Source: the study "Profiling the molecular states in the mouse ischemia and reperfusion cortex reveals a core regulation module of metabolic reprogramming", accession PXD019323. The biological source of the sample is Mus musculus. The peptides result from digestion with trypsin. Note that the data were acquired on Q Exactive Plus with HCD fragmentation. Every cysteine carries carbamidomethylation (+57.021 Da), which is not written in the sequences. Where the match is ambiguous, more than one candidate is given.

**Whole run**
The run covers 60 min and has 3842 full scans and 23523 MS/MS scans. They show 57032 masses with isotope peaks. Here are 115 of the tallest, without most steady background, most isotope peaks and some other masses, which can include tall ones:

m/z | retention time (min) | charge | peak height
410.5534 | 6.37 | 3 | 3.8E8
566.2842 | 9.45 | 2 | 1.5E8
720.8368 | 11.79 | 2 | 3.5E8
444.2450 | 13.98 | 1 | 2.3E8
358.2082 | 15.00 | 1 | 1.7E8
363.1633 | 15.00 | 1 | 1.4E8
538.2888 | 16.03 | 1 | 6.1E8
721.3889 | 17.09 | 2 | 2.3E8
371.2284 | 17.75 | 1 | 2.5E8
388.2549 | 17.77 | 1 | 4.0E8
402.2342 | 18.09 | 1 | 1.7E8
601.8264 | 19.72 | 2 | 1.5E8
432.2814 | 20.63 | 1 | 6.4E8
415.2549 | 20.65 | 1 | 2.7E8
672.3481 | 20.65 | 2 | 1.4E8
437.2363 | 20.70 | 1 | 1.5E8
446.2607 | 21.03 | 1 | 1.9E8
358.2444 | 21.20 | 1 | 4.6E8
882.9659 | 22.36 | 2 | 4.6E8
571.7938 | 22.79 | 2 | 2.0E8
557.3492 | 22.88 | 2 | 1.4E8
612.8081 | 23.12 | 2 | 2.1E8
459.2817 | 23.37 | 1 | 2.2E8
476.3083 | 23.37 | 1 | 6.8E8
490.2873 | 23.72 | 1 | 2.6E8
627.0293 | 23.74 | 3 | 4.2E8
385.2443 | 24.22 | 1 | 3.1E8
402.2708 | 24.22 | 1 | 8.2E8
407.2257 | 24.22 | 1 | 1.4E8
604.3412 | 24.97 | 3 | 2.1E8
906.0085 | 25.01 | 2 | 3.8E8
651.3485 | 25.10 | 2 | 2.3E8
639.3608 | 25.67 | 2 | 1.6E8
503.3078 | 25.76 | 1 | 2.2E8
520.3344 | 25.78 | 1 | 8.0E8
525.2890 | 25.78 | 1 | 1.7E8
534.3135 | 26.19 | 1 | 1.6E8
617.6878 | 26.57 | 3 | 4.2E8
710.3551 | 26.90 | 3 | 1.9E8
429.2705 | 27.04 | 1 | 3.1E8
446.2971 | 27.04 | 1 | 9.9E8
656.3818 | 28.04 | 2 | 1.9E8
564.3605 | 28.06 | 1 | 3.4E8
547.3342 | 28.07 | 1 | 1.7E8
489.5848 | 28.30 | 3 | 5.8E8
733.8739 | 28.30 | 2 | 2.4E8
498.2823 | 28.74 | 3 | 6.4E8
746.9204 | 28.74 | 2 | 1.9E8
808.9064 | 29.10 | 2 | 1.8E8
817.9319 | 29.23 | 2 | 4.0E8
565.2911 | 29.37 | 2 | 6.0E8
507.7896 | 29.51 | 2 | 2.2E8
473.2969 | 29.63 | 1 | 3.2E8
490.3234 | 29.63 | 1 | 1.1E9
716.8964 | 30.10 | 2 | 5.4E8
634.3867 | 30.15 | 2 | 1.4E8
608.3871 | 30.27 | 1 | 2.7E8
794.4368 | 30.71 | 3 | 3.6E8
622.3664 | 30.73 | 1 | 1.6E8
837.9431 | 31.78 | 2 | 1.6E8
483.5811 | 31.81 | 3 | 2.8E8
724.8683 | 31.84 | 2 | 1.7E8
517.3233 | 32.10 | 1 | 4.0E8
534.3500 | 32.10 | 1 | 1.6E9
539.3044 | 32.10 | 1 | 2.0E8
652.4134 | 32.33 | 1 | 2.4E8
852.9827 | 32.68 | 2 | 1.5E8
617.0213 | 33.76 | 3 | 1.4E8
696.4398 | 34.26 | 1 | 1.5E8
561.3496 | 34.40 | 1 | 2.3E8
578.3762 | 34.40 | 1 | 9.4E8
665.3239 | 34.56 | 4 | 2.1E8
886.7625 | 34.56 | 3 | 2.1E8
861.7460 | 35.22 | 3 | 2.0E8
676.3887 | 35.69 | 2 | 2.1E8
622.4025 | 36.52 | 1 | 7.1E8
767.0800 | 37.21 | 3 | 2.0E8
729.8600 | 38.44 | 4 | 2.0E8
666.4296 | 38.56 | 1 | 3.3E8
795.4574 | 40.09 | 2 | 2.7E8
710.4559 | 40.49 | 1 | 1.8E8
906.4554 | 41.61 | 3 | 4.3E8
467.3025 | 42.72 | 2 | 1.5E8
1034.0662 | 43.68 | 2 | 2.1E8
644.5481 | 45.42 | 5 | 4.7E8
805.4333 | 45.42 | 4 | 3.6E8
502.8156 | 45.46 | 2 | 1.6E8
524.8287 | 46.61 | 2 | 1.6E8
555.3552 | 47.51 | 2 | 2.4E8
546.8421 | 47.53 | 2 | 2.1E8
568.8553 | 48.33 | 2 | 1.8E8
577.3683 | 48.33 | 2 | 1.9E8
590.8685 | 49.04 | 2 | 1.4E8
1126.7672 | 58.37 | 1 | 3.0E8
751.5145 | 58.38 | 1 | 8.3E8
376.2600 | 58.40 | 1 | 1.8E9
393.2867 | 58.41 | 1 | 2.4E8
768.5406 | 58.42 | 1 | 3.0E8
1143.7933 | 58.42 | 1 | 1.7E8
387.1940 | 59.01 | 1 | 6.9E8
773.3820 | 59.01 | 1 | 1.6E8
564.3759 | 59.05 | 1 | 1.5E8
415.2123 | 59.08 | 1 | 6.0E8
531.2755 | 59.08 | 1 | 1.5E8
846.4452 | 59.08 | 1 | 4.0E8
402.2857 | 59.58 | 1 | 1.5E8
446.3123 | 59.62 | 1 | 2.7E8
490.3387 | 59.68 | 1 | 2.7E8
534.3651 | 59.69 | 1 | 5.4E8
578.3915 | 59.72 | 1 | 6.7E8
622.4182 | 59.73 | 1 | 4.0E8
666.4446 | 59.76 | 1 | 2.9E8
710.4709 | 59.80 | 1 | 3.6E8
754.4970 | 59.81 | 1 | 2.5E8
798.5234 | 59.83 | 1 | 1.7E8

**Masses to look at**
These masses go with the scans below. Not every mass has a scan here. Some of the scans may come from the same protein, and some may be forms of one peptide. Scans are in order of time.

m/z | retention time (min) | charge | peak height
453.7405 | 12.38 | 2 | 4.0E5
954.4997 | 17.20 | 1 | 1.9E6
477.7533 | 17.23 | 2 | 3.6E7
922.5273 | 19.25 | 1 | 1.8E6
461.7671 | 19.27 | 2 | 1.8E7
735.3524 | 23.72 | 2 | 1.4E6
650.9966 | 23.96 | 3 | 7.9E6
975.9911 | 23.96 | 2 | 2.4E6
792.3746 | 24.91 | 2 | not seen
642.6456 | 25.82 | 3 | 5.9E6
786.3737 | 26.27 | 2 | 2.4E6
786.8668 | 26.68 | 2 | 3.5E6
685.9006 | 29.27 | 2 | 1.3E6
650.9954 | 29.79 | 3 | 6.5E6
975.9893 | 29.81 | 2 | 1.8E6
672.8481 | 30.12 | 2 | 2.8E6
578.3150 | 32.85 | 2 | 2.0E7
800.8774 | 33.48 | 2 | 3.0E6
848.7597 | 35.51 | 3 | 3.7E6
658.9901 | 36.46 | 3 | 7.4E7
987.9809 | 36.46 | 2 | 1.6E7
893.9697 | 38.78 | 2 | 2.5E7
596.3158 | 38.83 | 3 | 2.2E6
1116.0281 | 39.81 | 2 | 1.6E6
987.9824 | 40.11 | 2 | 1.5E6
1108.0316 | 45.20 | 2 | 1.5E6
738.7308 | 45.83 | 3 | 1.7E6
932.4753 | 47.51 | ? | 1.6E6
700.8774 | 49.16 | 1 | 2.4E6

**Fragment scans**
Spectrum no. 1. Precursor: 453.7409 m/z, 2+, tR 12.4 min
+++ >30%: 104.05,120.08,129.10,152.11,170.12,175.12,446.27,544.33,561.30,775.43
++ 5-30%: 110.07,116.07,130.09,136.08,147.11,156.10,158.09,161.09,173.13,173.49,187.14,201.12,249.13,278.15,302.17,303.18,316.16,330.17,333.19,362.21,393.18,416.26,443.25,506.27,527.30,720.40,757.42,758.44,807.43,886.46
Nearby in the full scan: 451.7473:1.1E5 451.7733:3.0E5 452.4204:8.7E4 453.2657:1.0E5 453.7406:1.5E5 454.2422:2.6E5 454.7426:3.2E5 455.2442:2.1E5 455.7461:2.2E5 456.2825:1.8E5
Fragment ions:
y1 175.12
y3 333.19
y4 446.27
y5 561.30
y6 775.43
y1-NH3 158.09
y3-NH3 316.16
y6-H2O 757.42
internal-K(+86.04)DL 443.25
immonium M 104.05
Rank 1: MK(+86.04)DLSAR, 90%
From: Dystonin (Dst, Q91ZU6)

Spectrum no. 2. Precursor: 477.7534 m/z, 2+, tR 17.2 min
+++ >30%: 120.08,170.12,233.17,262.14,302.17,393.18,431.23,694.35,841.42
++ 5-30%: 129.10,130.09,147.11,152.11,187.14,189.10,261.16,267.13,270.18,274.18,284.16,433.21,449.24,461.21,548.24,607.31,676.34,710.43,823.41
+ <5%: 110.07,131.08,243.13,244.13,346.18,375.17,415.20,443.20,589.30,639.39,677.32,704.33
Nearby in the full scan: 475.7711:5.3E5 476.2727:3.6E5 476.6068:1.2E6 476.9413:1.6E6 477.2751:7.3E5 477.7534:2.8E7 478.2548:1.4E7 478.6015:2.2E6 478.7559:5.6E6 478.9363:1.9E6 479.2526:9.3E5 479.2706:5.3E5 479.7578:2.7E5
Fragment ions:
y1 147.11
y2 262.14
y3 393.18
y4 607.31
y5 694.35
y6 841.42
b2 261.16
y1-H2O 129.10
y1-NH3 130.09
y2-H2O 244.13
y3-H2O 375.17
y4-H2O 589.30
y5-NH3 677.32
y6-H2O 823.41
b5-NH3 676.34
a2 233.17
internal-SK(+86.04)-CO 274.18
internal-SK(+86.04)-H2O 284.16
internal-SK(+86.04) 302.17
internal-K(+86.04)M 346.18
internal-SK(+86.04)M-H2O 415.20
internal-FSK(+86.04)-H2O 431.23
internal-SK(+86.04)M 433.21
internal-FSK(+86.04) 449.24
internal-K(+86.04)MD 461.21
internal-SK(+86.04)MD 548.24
immonium F 120.08
Rank 1: IFSK(+86.04)MDK, 90%
From: Visinin-like protein 1 (Vsnl1, P62761)

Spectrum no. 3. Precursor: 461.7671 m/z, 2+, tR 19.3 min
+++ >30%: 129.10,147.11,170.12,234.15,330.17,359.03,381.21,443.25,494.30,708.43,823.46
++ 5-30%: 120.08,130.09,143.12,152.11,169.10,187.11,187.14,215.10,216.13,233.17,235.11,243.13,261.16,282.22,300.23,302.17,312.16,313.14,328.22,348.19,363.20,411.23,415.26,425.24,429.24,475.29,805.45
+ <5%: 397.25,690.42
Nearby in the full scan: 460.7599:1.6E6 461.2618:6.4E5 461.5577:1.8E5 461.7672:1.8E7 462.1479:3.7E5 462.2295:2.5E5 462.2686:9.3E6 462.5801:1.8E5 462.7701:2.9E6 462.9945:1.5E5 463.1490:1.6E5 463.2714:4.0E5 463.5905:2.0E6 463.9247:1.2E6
Fragment ions:
y1 147.11
y2 234.15
y3 381.21
y4 494.30
y5 708.43
y6 823.46
b2 215.10
b3 429.24
y1-H2O 129.10
y1-NH3 130.09
y2-H2O 216.13
y3-H2O 363.20
y5-H2O 690.42
y6-H2O 805.45
b3-H2O 411.23
a2 187.11
internal-IF-CO 233.17
internal-FS 235.11
internal-IF 261.16
internal-K(+86.04)I-CO 300.23
internal-DK(+86.04)-CO 302.17
internal-K(+86.04)I 328.22
internal-DK(+86.04) 330.17
internal-IFS 348.19
internal-DK(+86.04)I 443.25
internal-K(+86.04)IF 475.29
immonium F 120.08
Rank 1: VDK(+86.04)IFSK, 90%
From: Visinin-like protein 1 (Vsnl1, P62761)

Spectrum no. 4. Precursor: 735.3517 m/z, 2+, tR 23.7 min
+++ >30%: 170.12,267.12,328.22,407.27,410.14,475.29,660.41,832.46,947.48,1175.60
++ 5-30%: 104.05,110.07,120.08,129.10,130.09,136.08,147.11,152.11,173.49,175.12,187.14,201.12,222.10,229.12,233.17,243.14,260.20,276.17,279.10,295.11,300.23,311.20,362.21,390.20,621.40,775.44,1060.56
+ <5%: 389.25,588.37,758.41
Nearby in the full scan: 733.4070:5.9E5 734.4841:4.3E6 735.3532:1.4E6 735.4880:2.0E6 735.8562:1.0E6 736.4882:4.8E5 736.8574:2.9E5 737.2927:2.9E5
Fragment ions:
y1 175.12
y2 276.17
y3 389.25
y5 660.41
y6 775.44
y7 832.46
y8 947.48
y9 1060.56
y10 1175.60
b2 295.11
b3 410.14
y6-NH3 758.41
a2 267.12
internal-DL-CO 201.12
internal-DL 229.12
internal-YD 279.10
internal-K(+86.04)I-CO 300.23
internal-K(+86.04)I 328.22
immonium M 104.05
immonium Y 136.08
Rank 1: MYDLDGDGK(+86.04)ITR, 90%
From: Visinin-like protein 1 (Vsnl1, P62761)

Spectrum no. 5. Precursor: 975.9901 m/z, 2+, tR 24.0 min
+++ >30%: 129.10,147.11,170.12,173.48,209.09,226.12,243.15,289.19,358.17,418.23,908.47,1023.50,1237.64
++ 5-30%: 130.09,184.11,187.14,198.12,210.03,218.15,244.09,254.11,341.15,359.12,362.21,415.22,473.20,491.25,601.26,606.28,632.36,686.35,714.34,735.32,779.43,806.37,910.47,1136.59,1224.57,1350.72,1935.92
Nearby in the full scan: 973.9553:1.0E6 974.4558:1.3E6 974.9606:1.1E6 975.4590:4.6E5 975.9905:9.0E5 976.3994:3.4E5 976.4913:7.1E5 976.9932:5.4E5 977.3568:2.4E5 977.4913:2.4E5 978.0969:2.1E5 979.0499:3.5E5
Fragment ions:
y1 147.11
y2 218.15
y3 289.19
y4 418.23
y5 632.36
y6 779.43
y7 908.47
y8 1023.50
y9 1136.59
y10 1237.64
y11 1350.72
b2 243.15
b3 358.17
b4 473.20
b5 601.26
b6 714.34
y1-H2O 129.10
y1-NH3 130.09
b2-NH3 226.12
b3-NH3 341.15
b8-H2O 910.47
a6 686.35
internal-DQ 244.09
internal-DDQ 359.12
internal-FK(+86.04) 362.21
internal-K(+86.04)EA 415.22
internal-EFK(+86.04) 491.25
internal-DEFK(+86.04) 606.28
Rank 1: NKDDQITLDEFK(+86.04)EAAK, 90%
From: Visinin-like protein 1 (Vsnl1, P62761)

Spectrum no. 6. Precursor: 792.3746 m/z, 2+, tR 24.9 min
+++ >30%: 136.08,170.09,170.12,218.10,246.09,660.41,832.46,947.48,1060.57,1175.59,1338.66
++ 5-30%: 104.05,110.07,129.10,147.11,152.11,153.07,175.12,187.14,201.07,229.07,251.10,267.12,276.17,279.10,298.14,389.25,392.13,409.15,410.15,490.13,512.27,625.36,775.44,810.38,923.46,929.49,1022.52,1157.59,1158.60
Relative to scan 4, this peptide measures about 114.05 Da heavier. Shared peaks include that scan's y2, y3, y5, y6, y7, y8, y9 and y10. Moved by the same mass: that scan's b2 to 409.15 (b3 here).
Fragment ions:
y1 175.12
y2 276.17
y3 389.25
y5 660.41
y6 775.44
y7 832.46
y8 947.48
y9 1060.57
y10 1175.59
y11 1338.66
b2 246.09
b3 409.15
y10-H2O 1157.59
b2-NH3 229.07
b3-NH3 392.13
a2 218.10
internal-YD-CO 251.10
internal-YD 279.10
immonium M 104.05
immonium Y 136.08
y10-H2O M+1 1158.60
Rank 1: NMYDLDGDGK(+86.04)ITR, 90%
From: Visinin-like protein 1 (Vsnl1, P62761)

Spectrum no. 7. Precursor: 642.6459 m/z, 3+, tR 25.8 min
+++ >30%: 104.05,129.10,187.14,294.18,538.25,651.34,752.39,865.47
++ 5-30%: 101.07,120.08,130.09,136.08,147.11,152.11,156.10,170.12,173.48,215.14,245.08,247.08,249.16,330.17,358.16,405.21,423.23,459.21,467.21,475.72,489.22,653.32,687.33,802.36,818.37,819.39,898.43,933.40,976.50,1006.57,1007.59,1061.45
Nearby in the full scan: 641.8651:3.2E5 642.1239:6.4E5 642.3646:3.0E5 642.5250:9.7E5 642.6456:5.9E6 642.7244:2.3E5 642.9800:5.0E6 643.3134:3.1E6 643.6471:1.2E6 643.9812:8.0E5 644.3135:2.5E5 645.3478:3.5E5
Fragment ions:
y1 147.11
y2 294.18
y3 423.23
y4 538.25
y5 651.34
y6 752.39
y7 865.47
b2 247.08
b4 489.22
b6 818.37
b7 933.40
b7++ 467.21
b8 1061.45
y1-H2O 129.10
y1-NH3 130.09
y3-H2O 405.21
y8-NH3 976.50
internal-IT-CO 187.14
internal-IT 215.14
internal-DE 245.08
internal-K(+86.04)D 330.17
internal-LDE 358.16
internal-TLDE 459.21
immonium Q 101.07
immonium M 104.05
immonium F 120.08
Rank 1: MDKNK(+86.04)DDQITLDEFK, 80%; else MDK(+86.04)NKDDQITLDEFK, 10%
From: Visinin-like protein 1 (Vsnl1, P62761)

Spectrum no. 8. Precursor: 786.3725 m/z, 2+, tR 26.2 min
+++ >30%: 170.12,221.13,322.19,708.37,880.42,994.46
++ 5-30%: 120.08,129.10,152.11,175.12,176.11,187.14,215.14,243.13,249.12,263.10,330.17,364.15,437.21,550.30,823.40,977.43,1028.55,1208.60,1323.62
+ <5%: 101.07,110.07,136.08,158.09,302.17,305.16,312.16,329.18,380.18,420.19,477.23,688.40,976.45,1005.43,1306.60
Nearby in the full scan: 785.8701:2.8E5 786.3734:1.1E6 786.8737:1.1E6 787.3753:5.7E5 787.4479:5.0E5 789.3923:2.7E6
Fragment ions:
y1 175.12
y2 322.19
y3 437.21
y4 550.30
y6 708.37
y7 823.40
y8 880.42
y9 994.46
y10 1208.60
y11 1323.62
b2 249.12
b3 364.15
y1-NH3 158.09
y2-NH3 305.16
y3-NH3 420.19
y9-H2O 976.45
y9-NH3 977.43
y11-NH3 1306.60
a2 221.13
internal-TI-CO 187.14
internal-TI 215.14
internal-FD 263.10
internal-DK(+86.04)-CO 302.17
internal-K(+86.04)N 329.18
internal-DK(+86.04) 330.17
internal-FDK(+86.04) 477.23
immonium F 120.08
Rank 1: TFDK(+86.04)NGDGTIDFR, 90%
From: Visinin-like protein 1 (Vsnl1, P62761) (or a close relative)

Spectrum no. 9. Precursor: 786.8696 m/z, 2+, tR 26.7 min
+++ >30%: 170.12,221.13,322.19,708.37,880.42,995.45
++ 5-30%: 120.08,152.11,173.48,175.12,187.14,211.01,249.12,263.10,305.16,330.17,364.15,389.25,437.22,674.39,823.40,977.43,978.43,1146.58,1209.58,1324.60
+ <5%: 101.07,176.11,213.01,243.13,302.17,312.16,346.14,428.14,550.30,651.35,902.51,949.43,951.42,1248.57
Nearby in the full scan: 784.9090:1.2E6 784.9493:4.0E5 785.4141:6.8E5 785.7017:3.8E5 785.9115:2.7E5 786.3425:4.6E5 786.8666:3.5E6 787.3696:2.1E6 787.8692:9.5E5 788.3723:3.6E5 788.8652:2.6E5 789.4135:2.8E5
Relative to scan 8, the neutral mass is about 0.99 Da heavier. Shared peaks include scan 8's b3, y1, y2, y3, y4, y6, y7 and y8. Shifted by that mass: that scan's y9 to 995.45, y10 to 1209.58, y11 to 1324.60.
Fragment ions:
y1 175.12
y2 322.19
y3 437.22
y4 550.30
y5 651.35
y6 708.37
y7 823.40
y8 880.42
y9 995.45
y10 1209.58
y11 1324.60
b2 249.12
b3 364.15
y2-NH3 305.16
y9-H2O 977.43
y9-NH3 978.43
b3-H2O 346.14
a2 221.13
internal-FD 263.10
internal-DK(+86.04)-CO 302.17
internal-DK(+86.04) 330.17
immonium F 120.08
Rank 1: TFDK(+86.04)N(+0.98)GDGTIDFR, 90%
From: Visinin-like protein 1 (Vsnl1, P62761) (or a close relative)

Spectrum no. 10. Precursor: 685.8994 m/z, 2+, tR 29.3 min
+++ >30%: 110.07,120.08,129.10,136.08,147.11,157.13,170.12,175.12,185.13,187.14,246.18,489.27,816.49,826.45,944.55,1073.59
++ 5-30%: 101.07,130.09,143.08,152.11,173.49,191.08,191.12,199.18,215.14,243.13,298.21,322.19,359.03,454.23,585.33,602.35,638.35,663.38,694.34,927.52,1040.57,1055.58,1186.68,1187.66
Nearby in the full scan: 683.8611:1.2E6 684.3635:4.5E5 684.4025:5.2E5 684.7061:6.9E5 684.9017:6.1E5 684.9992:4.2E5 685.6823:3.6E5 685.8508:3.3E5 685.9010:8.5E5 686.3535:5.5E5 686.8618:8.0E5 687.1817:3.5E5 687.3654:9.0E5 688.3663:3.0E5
Fragment ions:
y1 147.11
y2 246.18
y4 489.27
y5 602.35
y6 816.49
y7 944.55
y8 1073.59
y9 1186.68
b2 185.13
b3 298.21
y1-H2O 129.10
y1-NH3 130.09
y5-NH3 585.33
y7-NH3 927.52
y8-H2O 1055.58
a2 157.13
internal-IE-CO 215.14
internal-IE 243.13
immonium Q 101.07
Rank 1: ALIEQK(+86.04)LNEVK, 90%
From: Dystonin (Dst, Q91ZU6)

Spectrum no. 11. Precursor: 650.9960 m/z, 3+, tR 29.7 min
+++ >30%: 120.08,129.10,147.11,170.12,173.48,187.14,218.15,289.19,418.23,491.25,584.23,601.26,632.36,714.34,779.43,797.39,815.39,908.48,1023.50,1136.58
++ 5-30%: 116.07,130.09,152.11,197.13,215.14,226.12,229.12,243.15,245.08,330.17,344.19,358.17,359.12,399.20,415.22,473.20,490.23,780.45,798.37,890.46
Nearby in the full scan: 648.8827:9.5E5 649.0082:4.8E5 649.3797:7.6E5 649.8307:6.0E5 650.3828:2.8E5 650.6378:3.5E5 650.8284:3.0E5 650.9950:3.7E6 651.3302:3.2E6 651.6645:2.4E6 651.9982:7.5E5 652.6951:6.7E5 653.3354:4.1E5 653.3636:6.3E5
The same neutral mass as scan 5, at another charge, but 6 min later. The peaks in common include that scan's y2, y3, y4, y5, y6, y7, y8 and y9.
Fragment ions:
y1 147.11
y2 218.15
y3 289.19
y4 418.23
y5 632.36
y6 779.43
y7 908.48
y8 1023.50
y9 1136.58
b2 243.15
b3 358.17
b4 473.20
b5 601.26
b6 714.34
b7 815.39
y1-H2O 129.10
y1-NH3 130.09
y7-H2O 890.46
b2-NH3 226.12
b5-NH3 584.23
b7-NH3 798.37
b7-H2O++ 399.20
internal-IT-CO 187.14
internal-IT-H2O 197.13
internal-IT 215.14
internal-LD 229.12
internal-DE 245.08
internal-TLD 330.17
internal-K(+86.04)E 344.19
internal-DDQ 359.12
internal-K(+86.04)EA 415.22
internal-EFK(+86.04) 491.25
immonium F 120.08
Rank 1: NKDDQITLDEFK(+86.04)EAAK, 90%
From: Visinin-like protein 1 (Vsnl1, P62761)

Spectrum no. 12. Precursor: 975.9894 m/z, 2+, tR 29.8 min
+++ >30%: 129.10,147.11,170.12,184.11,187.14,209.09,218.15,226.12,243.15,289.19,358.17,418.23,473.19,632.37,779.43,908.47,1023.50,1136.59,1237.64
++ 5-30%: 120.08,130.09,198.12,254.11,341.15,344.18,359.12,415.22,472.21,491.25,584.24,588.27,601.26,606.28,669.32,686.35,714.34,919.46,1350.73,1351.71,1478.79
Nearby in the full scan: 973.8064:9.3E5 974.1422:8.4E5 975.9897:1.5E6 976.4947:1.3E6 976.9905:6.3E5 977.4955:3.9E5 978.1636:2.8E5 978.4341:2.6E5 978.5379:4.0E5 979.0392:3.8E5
The same precursor as scan 5, but 6 min later. Shared peaks include that scan's y4, y5, y6, y7, y8, y9, y10 and y11.
Fragment ions:
y1 147.11
y2 218.15
y3 289.19
y4 418.23
y5 632.37
y6 779.43
y7 908.47
y8 1023.50
y9 1136.59
y10 1237.64
y11 1350.73
y12 1478.79
b2 243.15
b3 358.17
b5 601.26
b6 714.34
y1-H2O 129.10
y1-NH3 130.09
b2-NH3 226.12
b3-NH3 341.15
b5-NH3 584.24
a6 686.35
internal-K(+86.04)E 344.18
internal-DDQ 359.12
internal-K(+86.04)EA 415.22
internal-EFK(+86.04) 491.25
internal-DEFK(+86.04) 606.28
immonium F 120.08
Rank 1: NKDDQITLDEFK(+86.04)EAAK, 90%
From: Visinin-like protein 1 (Vsnl1, P62761)

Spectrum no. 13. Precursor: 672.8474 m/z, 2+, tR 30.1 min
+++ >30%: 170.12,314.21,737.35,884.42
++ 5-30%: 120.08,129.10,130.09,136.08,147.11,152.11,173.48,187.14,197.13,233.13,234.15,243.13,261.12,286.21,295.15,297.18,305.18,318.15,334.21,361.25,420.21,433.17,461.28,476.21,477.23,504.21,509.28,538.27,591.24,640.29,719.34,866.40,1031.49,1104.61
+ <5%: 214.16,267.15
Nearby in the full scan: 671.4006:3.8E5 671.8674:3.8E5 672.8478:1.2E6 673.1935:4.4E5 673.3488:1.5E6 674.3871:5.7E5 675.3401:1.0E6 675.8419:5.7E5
Fragment ions:
y1 147.11
y2 234.15
y3 305.18
y4 420.21
y5 477.23
y6 640.29
y7 737.35
y8 884.42
y9 1031.49
b2 314.21
b3 461.28
y1-H2O 129.10
y1-NH3 130.09
y7-H2O 719.34
y8-H2O 866.40
b2-NH3 297.18
a2 286.21
internal-PY-CO 233.13
internal-PY 261.12
internal-FF-CO 267.15
internal-FF 295.15
internal-PYG 318.15
internal-PYGD 433.17
internal-PYGDA 504.21
internal-K(+86.04)FF 509.28
internal-PYGDAS 591.24
immonium F 120.08
immonium Y 136.08
Rank 1: VK(+86.04)FFPYGDASK, 90%
From: Visinin-like protein 1 (Vsnl1, P62761)

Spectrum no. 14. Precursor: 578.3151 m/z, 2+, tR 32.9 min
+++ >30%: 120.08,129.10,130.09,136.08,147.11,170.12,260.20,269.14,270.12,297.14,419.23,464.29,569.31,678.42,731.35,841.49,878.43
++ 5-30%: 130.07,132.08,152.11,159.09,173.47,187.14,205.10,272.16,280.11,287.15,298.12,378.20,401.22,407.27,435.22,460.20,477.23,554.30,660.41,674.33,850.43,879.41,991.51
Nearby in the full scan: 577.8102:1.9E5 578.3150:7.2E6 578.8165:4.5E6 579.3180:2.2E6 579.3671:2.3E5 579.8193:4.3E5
Fragment ions:
y1 147.11
y2 260.20
y3 407.27
y4 464.29
y5 678.42
y6 841.49
y1-H2O 129.10
y1-NH3 130.09
b2-H2O 297.14
b2-NH3 298.12
b3-H2O 460.20
b4-H2O 674.33
b5-H2O 731.35
b6-H2O 878.43
b7-H2O 991.51
a2 287.15
precursor-H2O++ 569.31
internal-GF 205.10
internal-K(+86.04)G 272.16
internal-YK(+86.04) 378.20
internal-K(+86.04)GF 419.23
internal-YK(+86.04)G 435.22
immonium F 120.08
immonium Y 136.08
immonium W 159.09
Rank 1: QWYK(+86.04)GFLK, 75%; else QWYK(+86.04)GFIK, 15%
From: Visinin-like protein 1 (Vsnl1, P62761) (or a close relative)

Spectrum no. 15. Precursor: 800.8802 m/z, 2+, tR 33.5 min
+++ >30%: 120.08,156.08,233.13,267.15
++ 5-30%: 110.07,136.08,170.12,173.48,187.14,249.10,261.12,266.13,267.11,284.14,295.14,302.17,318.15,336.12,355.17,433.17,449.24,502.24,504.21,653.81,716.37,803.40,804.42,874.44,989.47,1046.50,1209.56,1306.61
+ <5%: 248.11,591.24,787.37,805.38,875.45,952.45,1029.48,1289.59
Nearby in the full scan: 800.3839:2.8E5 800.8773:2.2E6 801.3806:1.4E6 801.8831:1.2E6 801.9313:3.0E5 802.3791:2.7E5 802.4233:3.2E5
Fragment ions:
y1 156.08
y2 284.14
y3 355.17
y4 502.24
y5 716.37
y6 803.40
y7 874.44
y8 989.47
y9 1046.50
y10 1209.56
y11 1306.61
y11++ 653.81
b2 295.14
y2-H2O 266.13
y2-NH3 267.11
y9-NH3 1029.48
y11-NH3 1289.59
a2 267.15
internal-PY-CO 233.13
internal-PY 261.12
internal-SK(+86.04) 302.17
internal-PYG 318.15
internal-YGD 336.12
internal-PYGD 433.17
internal-SK(+86.04)F 449.24
internal-PYGDA 504.21
internal-PYGDAS 591.24
immonium H 110.07
immonium F 120.08
immonium Y 136.08
Rank 1: FFPYGDASK(+86.04)FAQH, 90%
From: Visinin-like protein 1 (Vsnl1, P62761) (or a close relative)

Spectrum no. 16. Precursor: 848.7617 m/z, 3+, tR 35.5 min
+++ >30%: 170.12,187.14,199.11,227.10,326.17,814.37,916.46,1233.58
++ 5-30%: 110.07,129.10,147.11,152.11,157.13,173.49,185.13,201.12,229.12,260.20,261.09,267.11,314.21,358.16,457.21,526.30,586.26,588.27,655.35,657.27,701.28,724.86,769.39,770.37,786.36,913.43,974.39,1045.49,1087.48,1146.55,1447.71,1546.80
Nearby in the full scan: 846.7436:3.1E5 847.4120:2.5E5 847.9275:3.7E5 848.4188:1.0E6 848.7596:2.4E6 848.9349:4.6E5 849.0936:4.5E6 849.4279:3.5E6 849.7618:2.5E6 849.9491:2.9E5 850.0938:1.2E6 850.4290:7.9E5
Fragment ions:
y1 147.11
y2 260.20
y4 526.30
y5 655.35
y6 769.39
y7 916.46
y8 1045.49
y9 1146.55
y10 1233.58
y11 1447.71
y12 1546.80
b2 185.13
b7 770.37
y1-H2O 129.10
a2 157.13
internal-PEV 326.17
internal-EDL 358.16
internal-PEVM 457.21
internal-PEVME 586.26
internal-PEVMED 701.28
immonium H 110.07
Rank 1: LAPEVMEDLVK(+86.04)STEFNEHELK, 90%
From: Visinin-like protein 1 (Vsnl1, P62761)

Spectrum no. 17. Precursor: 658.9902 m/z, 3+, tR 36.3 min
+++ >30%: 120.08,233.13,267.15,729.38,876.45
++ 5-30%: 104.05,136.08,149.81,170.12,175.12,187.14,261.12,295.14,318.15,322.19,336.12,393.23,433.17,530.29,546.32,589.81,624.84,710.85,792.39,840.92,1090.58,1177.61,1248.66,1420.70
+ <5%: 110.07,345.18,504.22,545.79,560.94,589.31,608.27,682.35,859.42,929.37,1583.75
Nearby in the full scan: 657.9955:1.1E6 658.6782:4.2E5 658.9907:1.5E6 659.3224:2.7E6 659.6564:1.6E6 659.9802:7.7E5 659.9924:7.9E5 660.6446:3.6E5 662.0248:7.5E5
Against scan 15, this peptide measures about 374.20 Da heavier. Shared peaks include scan 15's b2. Moved by the same mass: that scan's y1 to 530.29 (y4 here), y3 to 729.38 (y6 here), y4 to 876.45 (y7 here), y5 to 1090.58 (y8 here), y6 to 1177.61 (y9 here).
Fragment ions:
y1 175.12
y2 322.19
y3 393.23
y4 530.29
y6 729.38
y7 876.45
y8 1090.58
y8++ 545.79
y9 1177.61
y9++ 589.31
y10 1248.66
y10++ 624.84
y11++ 682.35
y12 1420.70
y12++ 710.85
y13 1583.75
y13++ 792.39
y14++ 840.92
y14+++ 560.94
b2 295.14
y7-NH3 859.42
a2 267.15
internal-PY-CO 233.13
internal-PY 261.12
internal-PYG 318.15
internal-YGD 336.12
internal-PYGD 433.17
immonium H 110.07
immonium F 120.08
immonium Y 136.08
y9++ M+1 589.81
Rank 1: FFPYGDASK(+86.04)FAQHAFR, 90%
From: Visinin-like protein 1 (Vsnl1, P62761) (or a close relative)

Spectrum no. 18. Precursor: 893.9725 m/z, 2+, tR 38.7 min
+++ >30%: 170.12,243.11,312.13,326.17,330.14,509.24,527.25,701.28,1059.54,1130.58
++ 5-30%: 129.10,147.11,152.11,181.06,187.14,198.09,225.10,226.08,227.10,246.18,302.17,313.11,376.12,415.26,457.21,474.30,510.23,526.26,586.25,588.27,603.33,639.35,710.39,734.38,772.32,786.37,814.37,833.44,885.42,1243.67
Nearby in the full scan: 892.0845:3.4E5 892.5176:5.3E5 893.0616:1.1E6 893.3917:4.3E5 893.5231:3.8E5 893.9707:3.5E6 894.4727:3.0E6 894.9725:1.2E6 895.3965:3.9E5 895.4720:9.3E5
Fragment ions:
y1 147.11
y2 246.18
y4 474.30
y5 603.33
y6 734.38
y7 833.44
y9 1059.54
y10 1130.58
y11 1243.67
b2 243.11
b3 330.14
y1-H2O 129.10
b2-H2O 225.10
b2-NH3 226.08
b3-H2O 312.13
b3-NH3 313.11
b4-H2O 526.26
b4-NH3 527.25
b5-H2O 639.35
b6-H2O 710.39
internal-PE 227.10
internal-SK(+86.04) 302.17
internal-PEV 326.17
internal-MED 376.12
internal-SK(+86.04)L 415.26
internal-PEVM 457.21
internal-PEVME 586.25
internal-PEVMED 701.28
Rank 1: QNSK(+86.04)LAPEVMEDLVK, 90%
From: Visinin-like protein 1 (Vsnl1, P62761)

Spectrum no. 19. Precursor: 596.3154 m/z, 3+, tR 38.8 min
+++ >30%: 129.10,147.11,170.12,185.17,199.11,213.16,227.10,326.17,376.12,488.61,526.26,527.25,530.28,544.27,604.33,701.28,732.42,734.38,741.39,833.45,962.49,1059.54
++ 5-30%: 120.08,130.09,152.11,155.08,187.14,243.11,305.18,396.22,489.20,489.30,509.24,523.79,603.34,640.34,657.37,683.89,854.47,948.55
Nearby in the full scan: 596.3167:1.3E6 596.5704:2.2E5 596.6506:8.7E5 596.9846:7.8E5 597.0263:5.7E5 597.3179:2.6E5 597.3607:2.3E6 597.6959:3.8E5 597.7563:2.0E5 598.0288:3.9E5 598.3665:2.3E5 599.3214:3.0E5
Same neutral mass as scan 18, in a different charge state and at about the same time. Shared peaks include that scan's b2, y1, y5, y6, y7 and y9.
Fragment ions:
y1 147.11
y5 603.34
y6 734.38
y7 833.45
y8 962.49
y9 1059.54
y9++ 530.28
b2 243.11
b4 544.27
b5 657.37
y1-H2O 129.10
y1-NH3 130.09
b4-H2O 526.26
b4-NH3 527.25
b5-NH3 640.34
internal-PEV 326.17
internal-MED 376.12
internal-EVME 489.20
internal-PEVMED 701.28
Rank 1: QNSK(+86.04)LAPEVMEDLVK, 90%
From: Visinin-like protein 1 (Vsnl1, P62761)

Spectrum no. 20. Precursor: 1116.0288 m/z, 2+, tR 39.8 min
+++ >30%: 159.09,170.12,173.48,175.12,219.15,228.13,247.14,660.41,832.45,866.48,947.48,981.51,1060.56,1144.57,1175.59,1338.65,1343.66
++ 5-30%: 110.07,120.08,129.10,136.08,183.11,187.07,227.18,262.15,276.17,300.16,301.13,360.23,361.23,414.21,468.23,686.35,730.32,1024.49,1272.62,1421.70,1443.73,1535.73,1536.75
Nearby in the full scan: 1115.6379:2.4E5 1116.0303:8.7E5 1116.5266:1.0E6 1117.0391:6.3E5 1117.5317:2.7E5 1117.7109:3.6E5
Against scan 6, the neutral mass is about 647.31 Da heavier. Recurring here: that scan's y1, y2, y5, y7, y8, y9, y10 and y11.
Fragment ions:
y1 175.12
y2 276.17
y5 660.41
y7 832.45
y8 947.48
y9 1060.56
y10 1175.59
y11 1338.65
b2 228.13
b3 414.21
y12-CH4SO 1421.70
y13-CH4SO 1535.73
b4-NH3 468.23
internal-NW 301.13
immonium F 120.08
immonium Y 136.08
immonium W 159.09
Rank 1: LNWAFNM(+15.99)YDLDGDGK(+86.04)ITR, 85%
From: Visinin-like protein 1 (Vsnl1, P62761)

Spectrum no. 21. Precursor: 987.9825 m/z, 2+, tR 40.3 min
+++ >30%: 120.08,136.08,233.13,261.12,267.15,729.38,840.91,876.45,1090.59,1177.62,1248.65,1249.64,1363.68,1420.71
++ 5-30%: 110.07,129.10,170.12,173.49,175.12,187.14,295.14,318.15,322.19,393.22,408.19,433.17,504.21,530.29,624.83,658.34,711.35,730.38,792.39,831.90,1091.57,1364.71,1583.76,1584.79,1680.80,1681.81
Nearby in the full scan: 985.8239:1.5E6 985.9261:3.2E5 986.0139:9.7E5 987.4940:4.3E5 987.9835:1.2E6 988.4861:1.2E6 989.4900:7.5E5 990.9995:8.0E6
The same neutral mass as scan 17, at another charge, but 4 min later. Recurring here: that scan's y8, y9, y10, y10++, y12, y13, y13++ and y14++.
Fragment ions:
y1 175.12
y2 322.19
y3 393.22
y4 530.29
y5 658.34
y6 729.38
y7 876.45
y8 1090.59
y9 1177.62
y10 1248.65
y10++ 624.83
y11 1363.68
y12 1420.71
y13 1583.76
y13++ 792.39
y14 1680.80
y14++ 840.91
b2 295.14
y14-H2O++ 831.90
a2 267.15
internal-PY-CO 233.13
internal-PY 261.12
internal-PYG 318.15
internal-FPY 408.19
internal-PYGD 433.17
internal-PYGDA 504.21
immonium H 110.07
immonium F 120.08
immonium Y 136.08
y14 M+1 1681.81
Rank 1: FFPYGDASK(+86.04)FAQHAFR, 90%
From: Visinin-like protein 1 (Vsnl1, P62761) (or a close relative)

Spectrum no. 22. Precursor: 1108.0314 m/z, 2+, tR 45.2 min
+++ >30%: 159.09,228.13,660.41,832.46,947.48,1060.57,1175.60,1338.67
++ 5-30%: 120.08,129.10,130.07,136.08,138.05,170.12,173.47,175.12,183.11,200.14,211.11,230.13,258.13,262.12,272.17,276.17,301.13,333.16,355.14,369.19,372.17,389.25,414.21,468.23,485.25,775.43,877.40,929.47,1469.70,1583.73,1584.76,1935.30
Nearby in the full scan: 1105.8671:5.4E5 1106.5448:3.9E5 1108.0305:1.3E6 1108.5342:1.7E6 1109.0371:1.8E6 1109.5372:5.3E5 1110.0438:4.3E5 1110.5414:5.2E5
Against scan 20, this peptide measures about 15.99 Da lighter. Shared peaks include scan 20's y1, y2, y5, y7, y8, y9, y10 and y11.
Fragment ions:
y1 175.12
y2 276.17
y3 389.25
y5 660.41
y6 775.43
y7 832.46
y8 947.48
y9 1060.57
y10 1175.60
y11 1338.67
y12 1469.70
y13 1583.73
b2 228.13
b3 414.21
b4 485.25
b7 877.40
y8-H2O 929.47
b2-NH3 211.11
b4-NH3 468.23
a2 200.14
internal-WA-CO 230.13
internal-WA 258.13
internal-FN 262.12
internal-NW 301.13
internal-AFN 333.16
internal-NWA 372.17
immonium F 120.08
immonium Y 136.08
immonium W 159.09
Rank 1: LNWAFNMYDLDGDGK(+86.04)ITR, 90%
From: Visinin-like protein 1 (Vsnl1, P62761)

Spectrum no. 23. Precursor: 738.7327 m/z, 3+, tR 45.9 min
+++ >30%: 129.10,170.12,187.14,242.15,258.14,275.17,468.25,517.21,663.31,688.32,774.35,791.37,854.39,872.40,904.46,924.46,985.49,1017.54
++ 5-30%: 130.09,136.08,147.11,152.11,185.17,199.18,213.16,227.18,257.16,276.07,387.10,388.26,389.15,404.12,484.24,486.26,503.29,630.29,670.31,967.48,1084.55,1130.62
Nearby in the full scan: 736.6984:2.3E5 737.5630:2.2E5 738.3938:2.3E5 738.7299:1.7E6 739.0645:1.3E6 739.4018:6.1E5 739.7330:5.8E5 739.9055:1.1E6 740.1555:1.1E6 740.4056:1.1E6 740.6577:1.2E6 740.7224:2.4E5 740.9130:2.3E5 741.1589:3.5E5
Fragment ions:
y1 147.11
y2 275.17
y3 388.26
y4 503.29
y5 663.31
y6 791.37
y7 904.46
y8 1017.54
y9 1130.62
b4 486.26
b6 688.32
b8 872.40
b9 985.49
b10 1084.55
y1-H2O 129.10
y1-NH3 130.09
y2-H2O 257.16
y2-NH3 258.14
y6-NH3 774.35
b4-H2O 468.25
b6-H2O 670.31
b8-H2O 854.39
b9-H2O 967.48
b9-H2O++ 484.24
internal-IV-CO 185.17
internal-LL-CO 199.18
internal-IV 213.16
internal-LL 227.18
internal-LQ 242.15
internal-CD 276.07
internal-CDI 389.15
internal-QCD 404.12
internal-LQCD 517.21
Rank 1: EAAK(+86.04)SDPSIVLLLQCDIQK, 40%
From: Visinin-like protein 1 (Vsnl1, P62761), if the peptide is right

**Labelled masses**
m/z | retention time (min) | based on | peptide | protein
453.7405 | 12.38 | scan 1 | MK(+86.04)DLSAR | Dst
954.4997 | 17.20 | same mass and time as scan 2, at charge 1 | IFSK(+86.04)MDK | Vsnl1
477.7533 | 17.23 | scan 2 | IFSK(+86.04)MDK | Vsnl1
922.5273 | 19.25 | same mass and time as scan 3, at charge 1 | VDK(+86.04)IFSK | Vsnl1
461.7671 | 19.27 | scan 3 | VDK(+86.04)IFSK | Vsnl1
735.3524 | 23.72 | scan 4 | MYDLDGDGK(+86.04)ITR | Vsnl1
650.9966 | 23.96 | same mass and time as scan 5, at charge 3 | NKDDQITLDEFK(+86.04)EAAK | Vsnl1
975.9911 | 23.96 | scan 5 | NKDDQITLDEFK(+86.04)EAAK | Vsnl1
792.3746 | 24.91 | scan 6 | NMYDLDGDGK(+86.04)ITR | Vsnl1
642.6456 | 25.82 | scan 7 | MDKNK(+86.04)DDQITLDEFK (site uncertain) | Vsnl1
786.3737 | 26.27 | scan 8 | TFDK(+86.04)NGDGTIDFR | Vsnl1 (or a close relative)
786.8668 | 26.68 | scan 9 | TFDK(+86.04)N(+0.98)GDGTIDFR | Vsnl1 (or a close relative)
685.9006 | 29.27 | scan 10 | ALIEQK(+86.04)LNEVK | Dst
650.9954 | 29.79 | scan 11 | NKDDQITLDEFK(+86.04)EAAK | Vsnl1
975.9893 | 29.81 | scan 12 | NKDDQITLDEFK(+86.04)EAAK | Vsnl1
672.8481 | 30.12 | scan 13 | VK(+86.04)FFPYGDASK | Vsnl1
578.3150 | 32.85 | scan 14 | QWYK(+86.04)GFLK (I or L uncertain) | Vsnl1 (or a close relative)
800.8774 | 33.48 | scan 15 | FFPYGDASK(+86.04)FAQH | Vsnl1 (or a close relative)
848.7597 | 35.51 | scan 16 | LAPEVMEDLVK(+86.04)STEFNEHELK | Vsnl1
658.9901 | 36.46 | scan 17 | FFPYGDASK(+86.04)FAQHAFR | Vsnl1 (or a close relative)
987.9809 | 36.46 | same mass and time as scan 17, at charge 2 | FFPYGDASK(+86.04)FAQHAFR | Vsnl1 (or a close relative)
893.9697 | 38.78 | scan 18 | QNSK(+86.04)LAPEVMEDLVK | Vsnl1
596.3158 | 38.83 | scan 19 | QNSK(+86.04)LAPEVMEDLVK | Vsnl1
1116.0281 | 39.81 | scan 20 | LNWAFNM(+15.99)YDLDGDGK(+86.04)ITR | Vsnl1
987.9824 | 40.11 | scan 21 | FFPYGDASK(+86.04)FAQHAFR | Vsnl1 (or a close relative)
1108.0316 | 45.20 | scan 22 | LNWAFNMYDLDGDGK(+86.04)ITR | Vsnl1
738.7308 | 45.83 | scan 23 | EAAK(+86.04)SDPSIVLLLQCDIQK (only a guess) | Vsnl1, if the peptide is right
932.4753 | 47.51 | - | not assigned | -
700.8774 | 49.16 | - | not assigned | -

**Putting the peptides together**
- Scans 1 and 10: 2 peptides of Dystonin (Dst, Q91ZU6). These scans cover residues 3650-3660 and 4171-4177 of its 7393 residues.
- Scans 2, 3, 4, 5, 6, 7, 8, 9, 11, 12, 13, 14, 15, 16, 17, 18, 19, 20, 21 and 22: 14 peptides of Visinin-like protein 1 (Vsnl1, P62761). These scans cover residues 4-36, 53-83, 101-118 and 151-176 of its 191 residues. 4 of the peptides could also come from a close relative. Scan 23 may belong here too.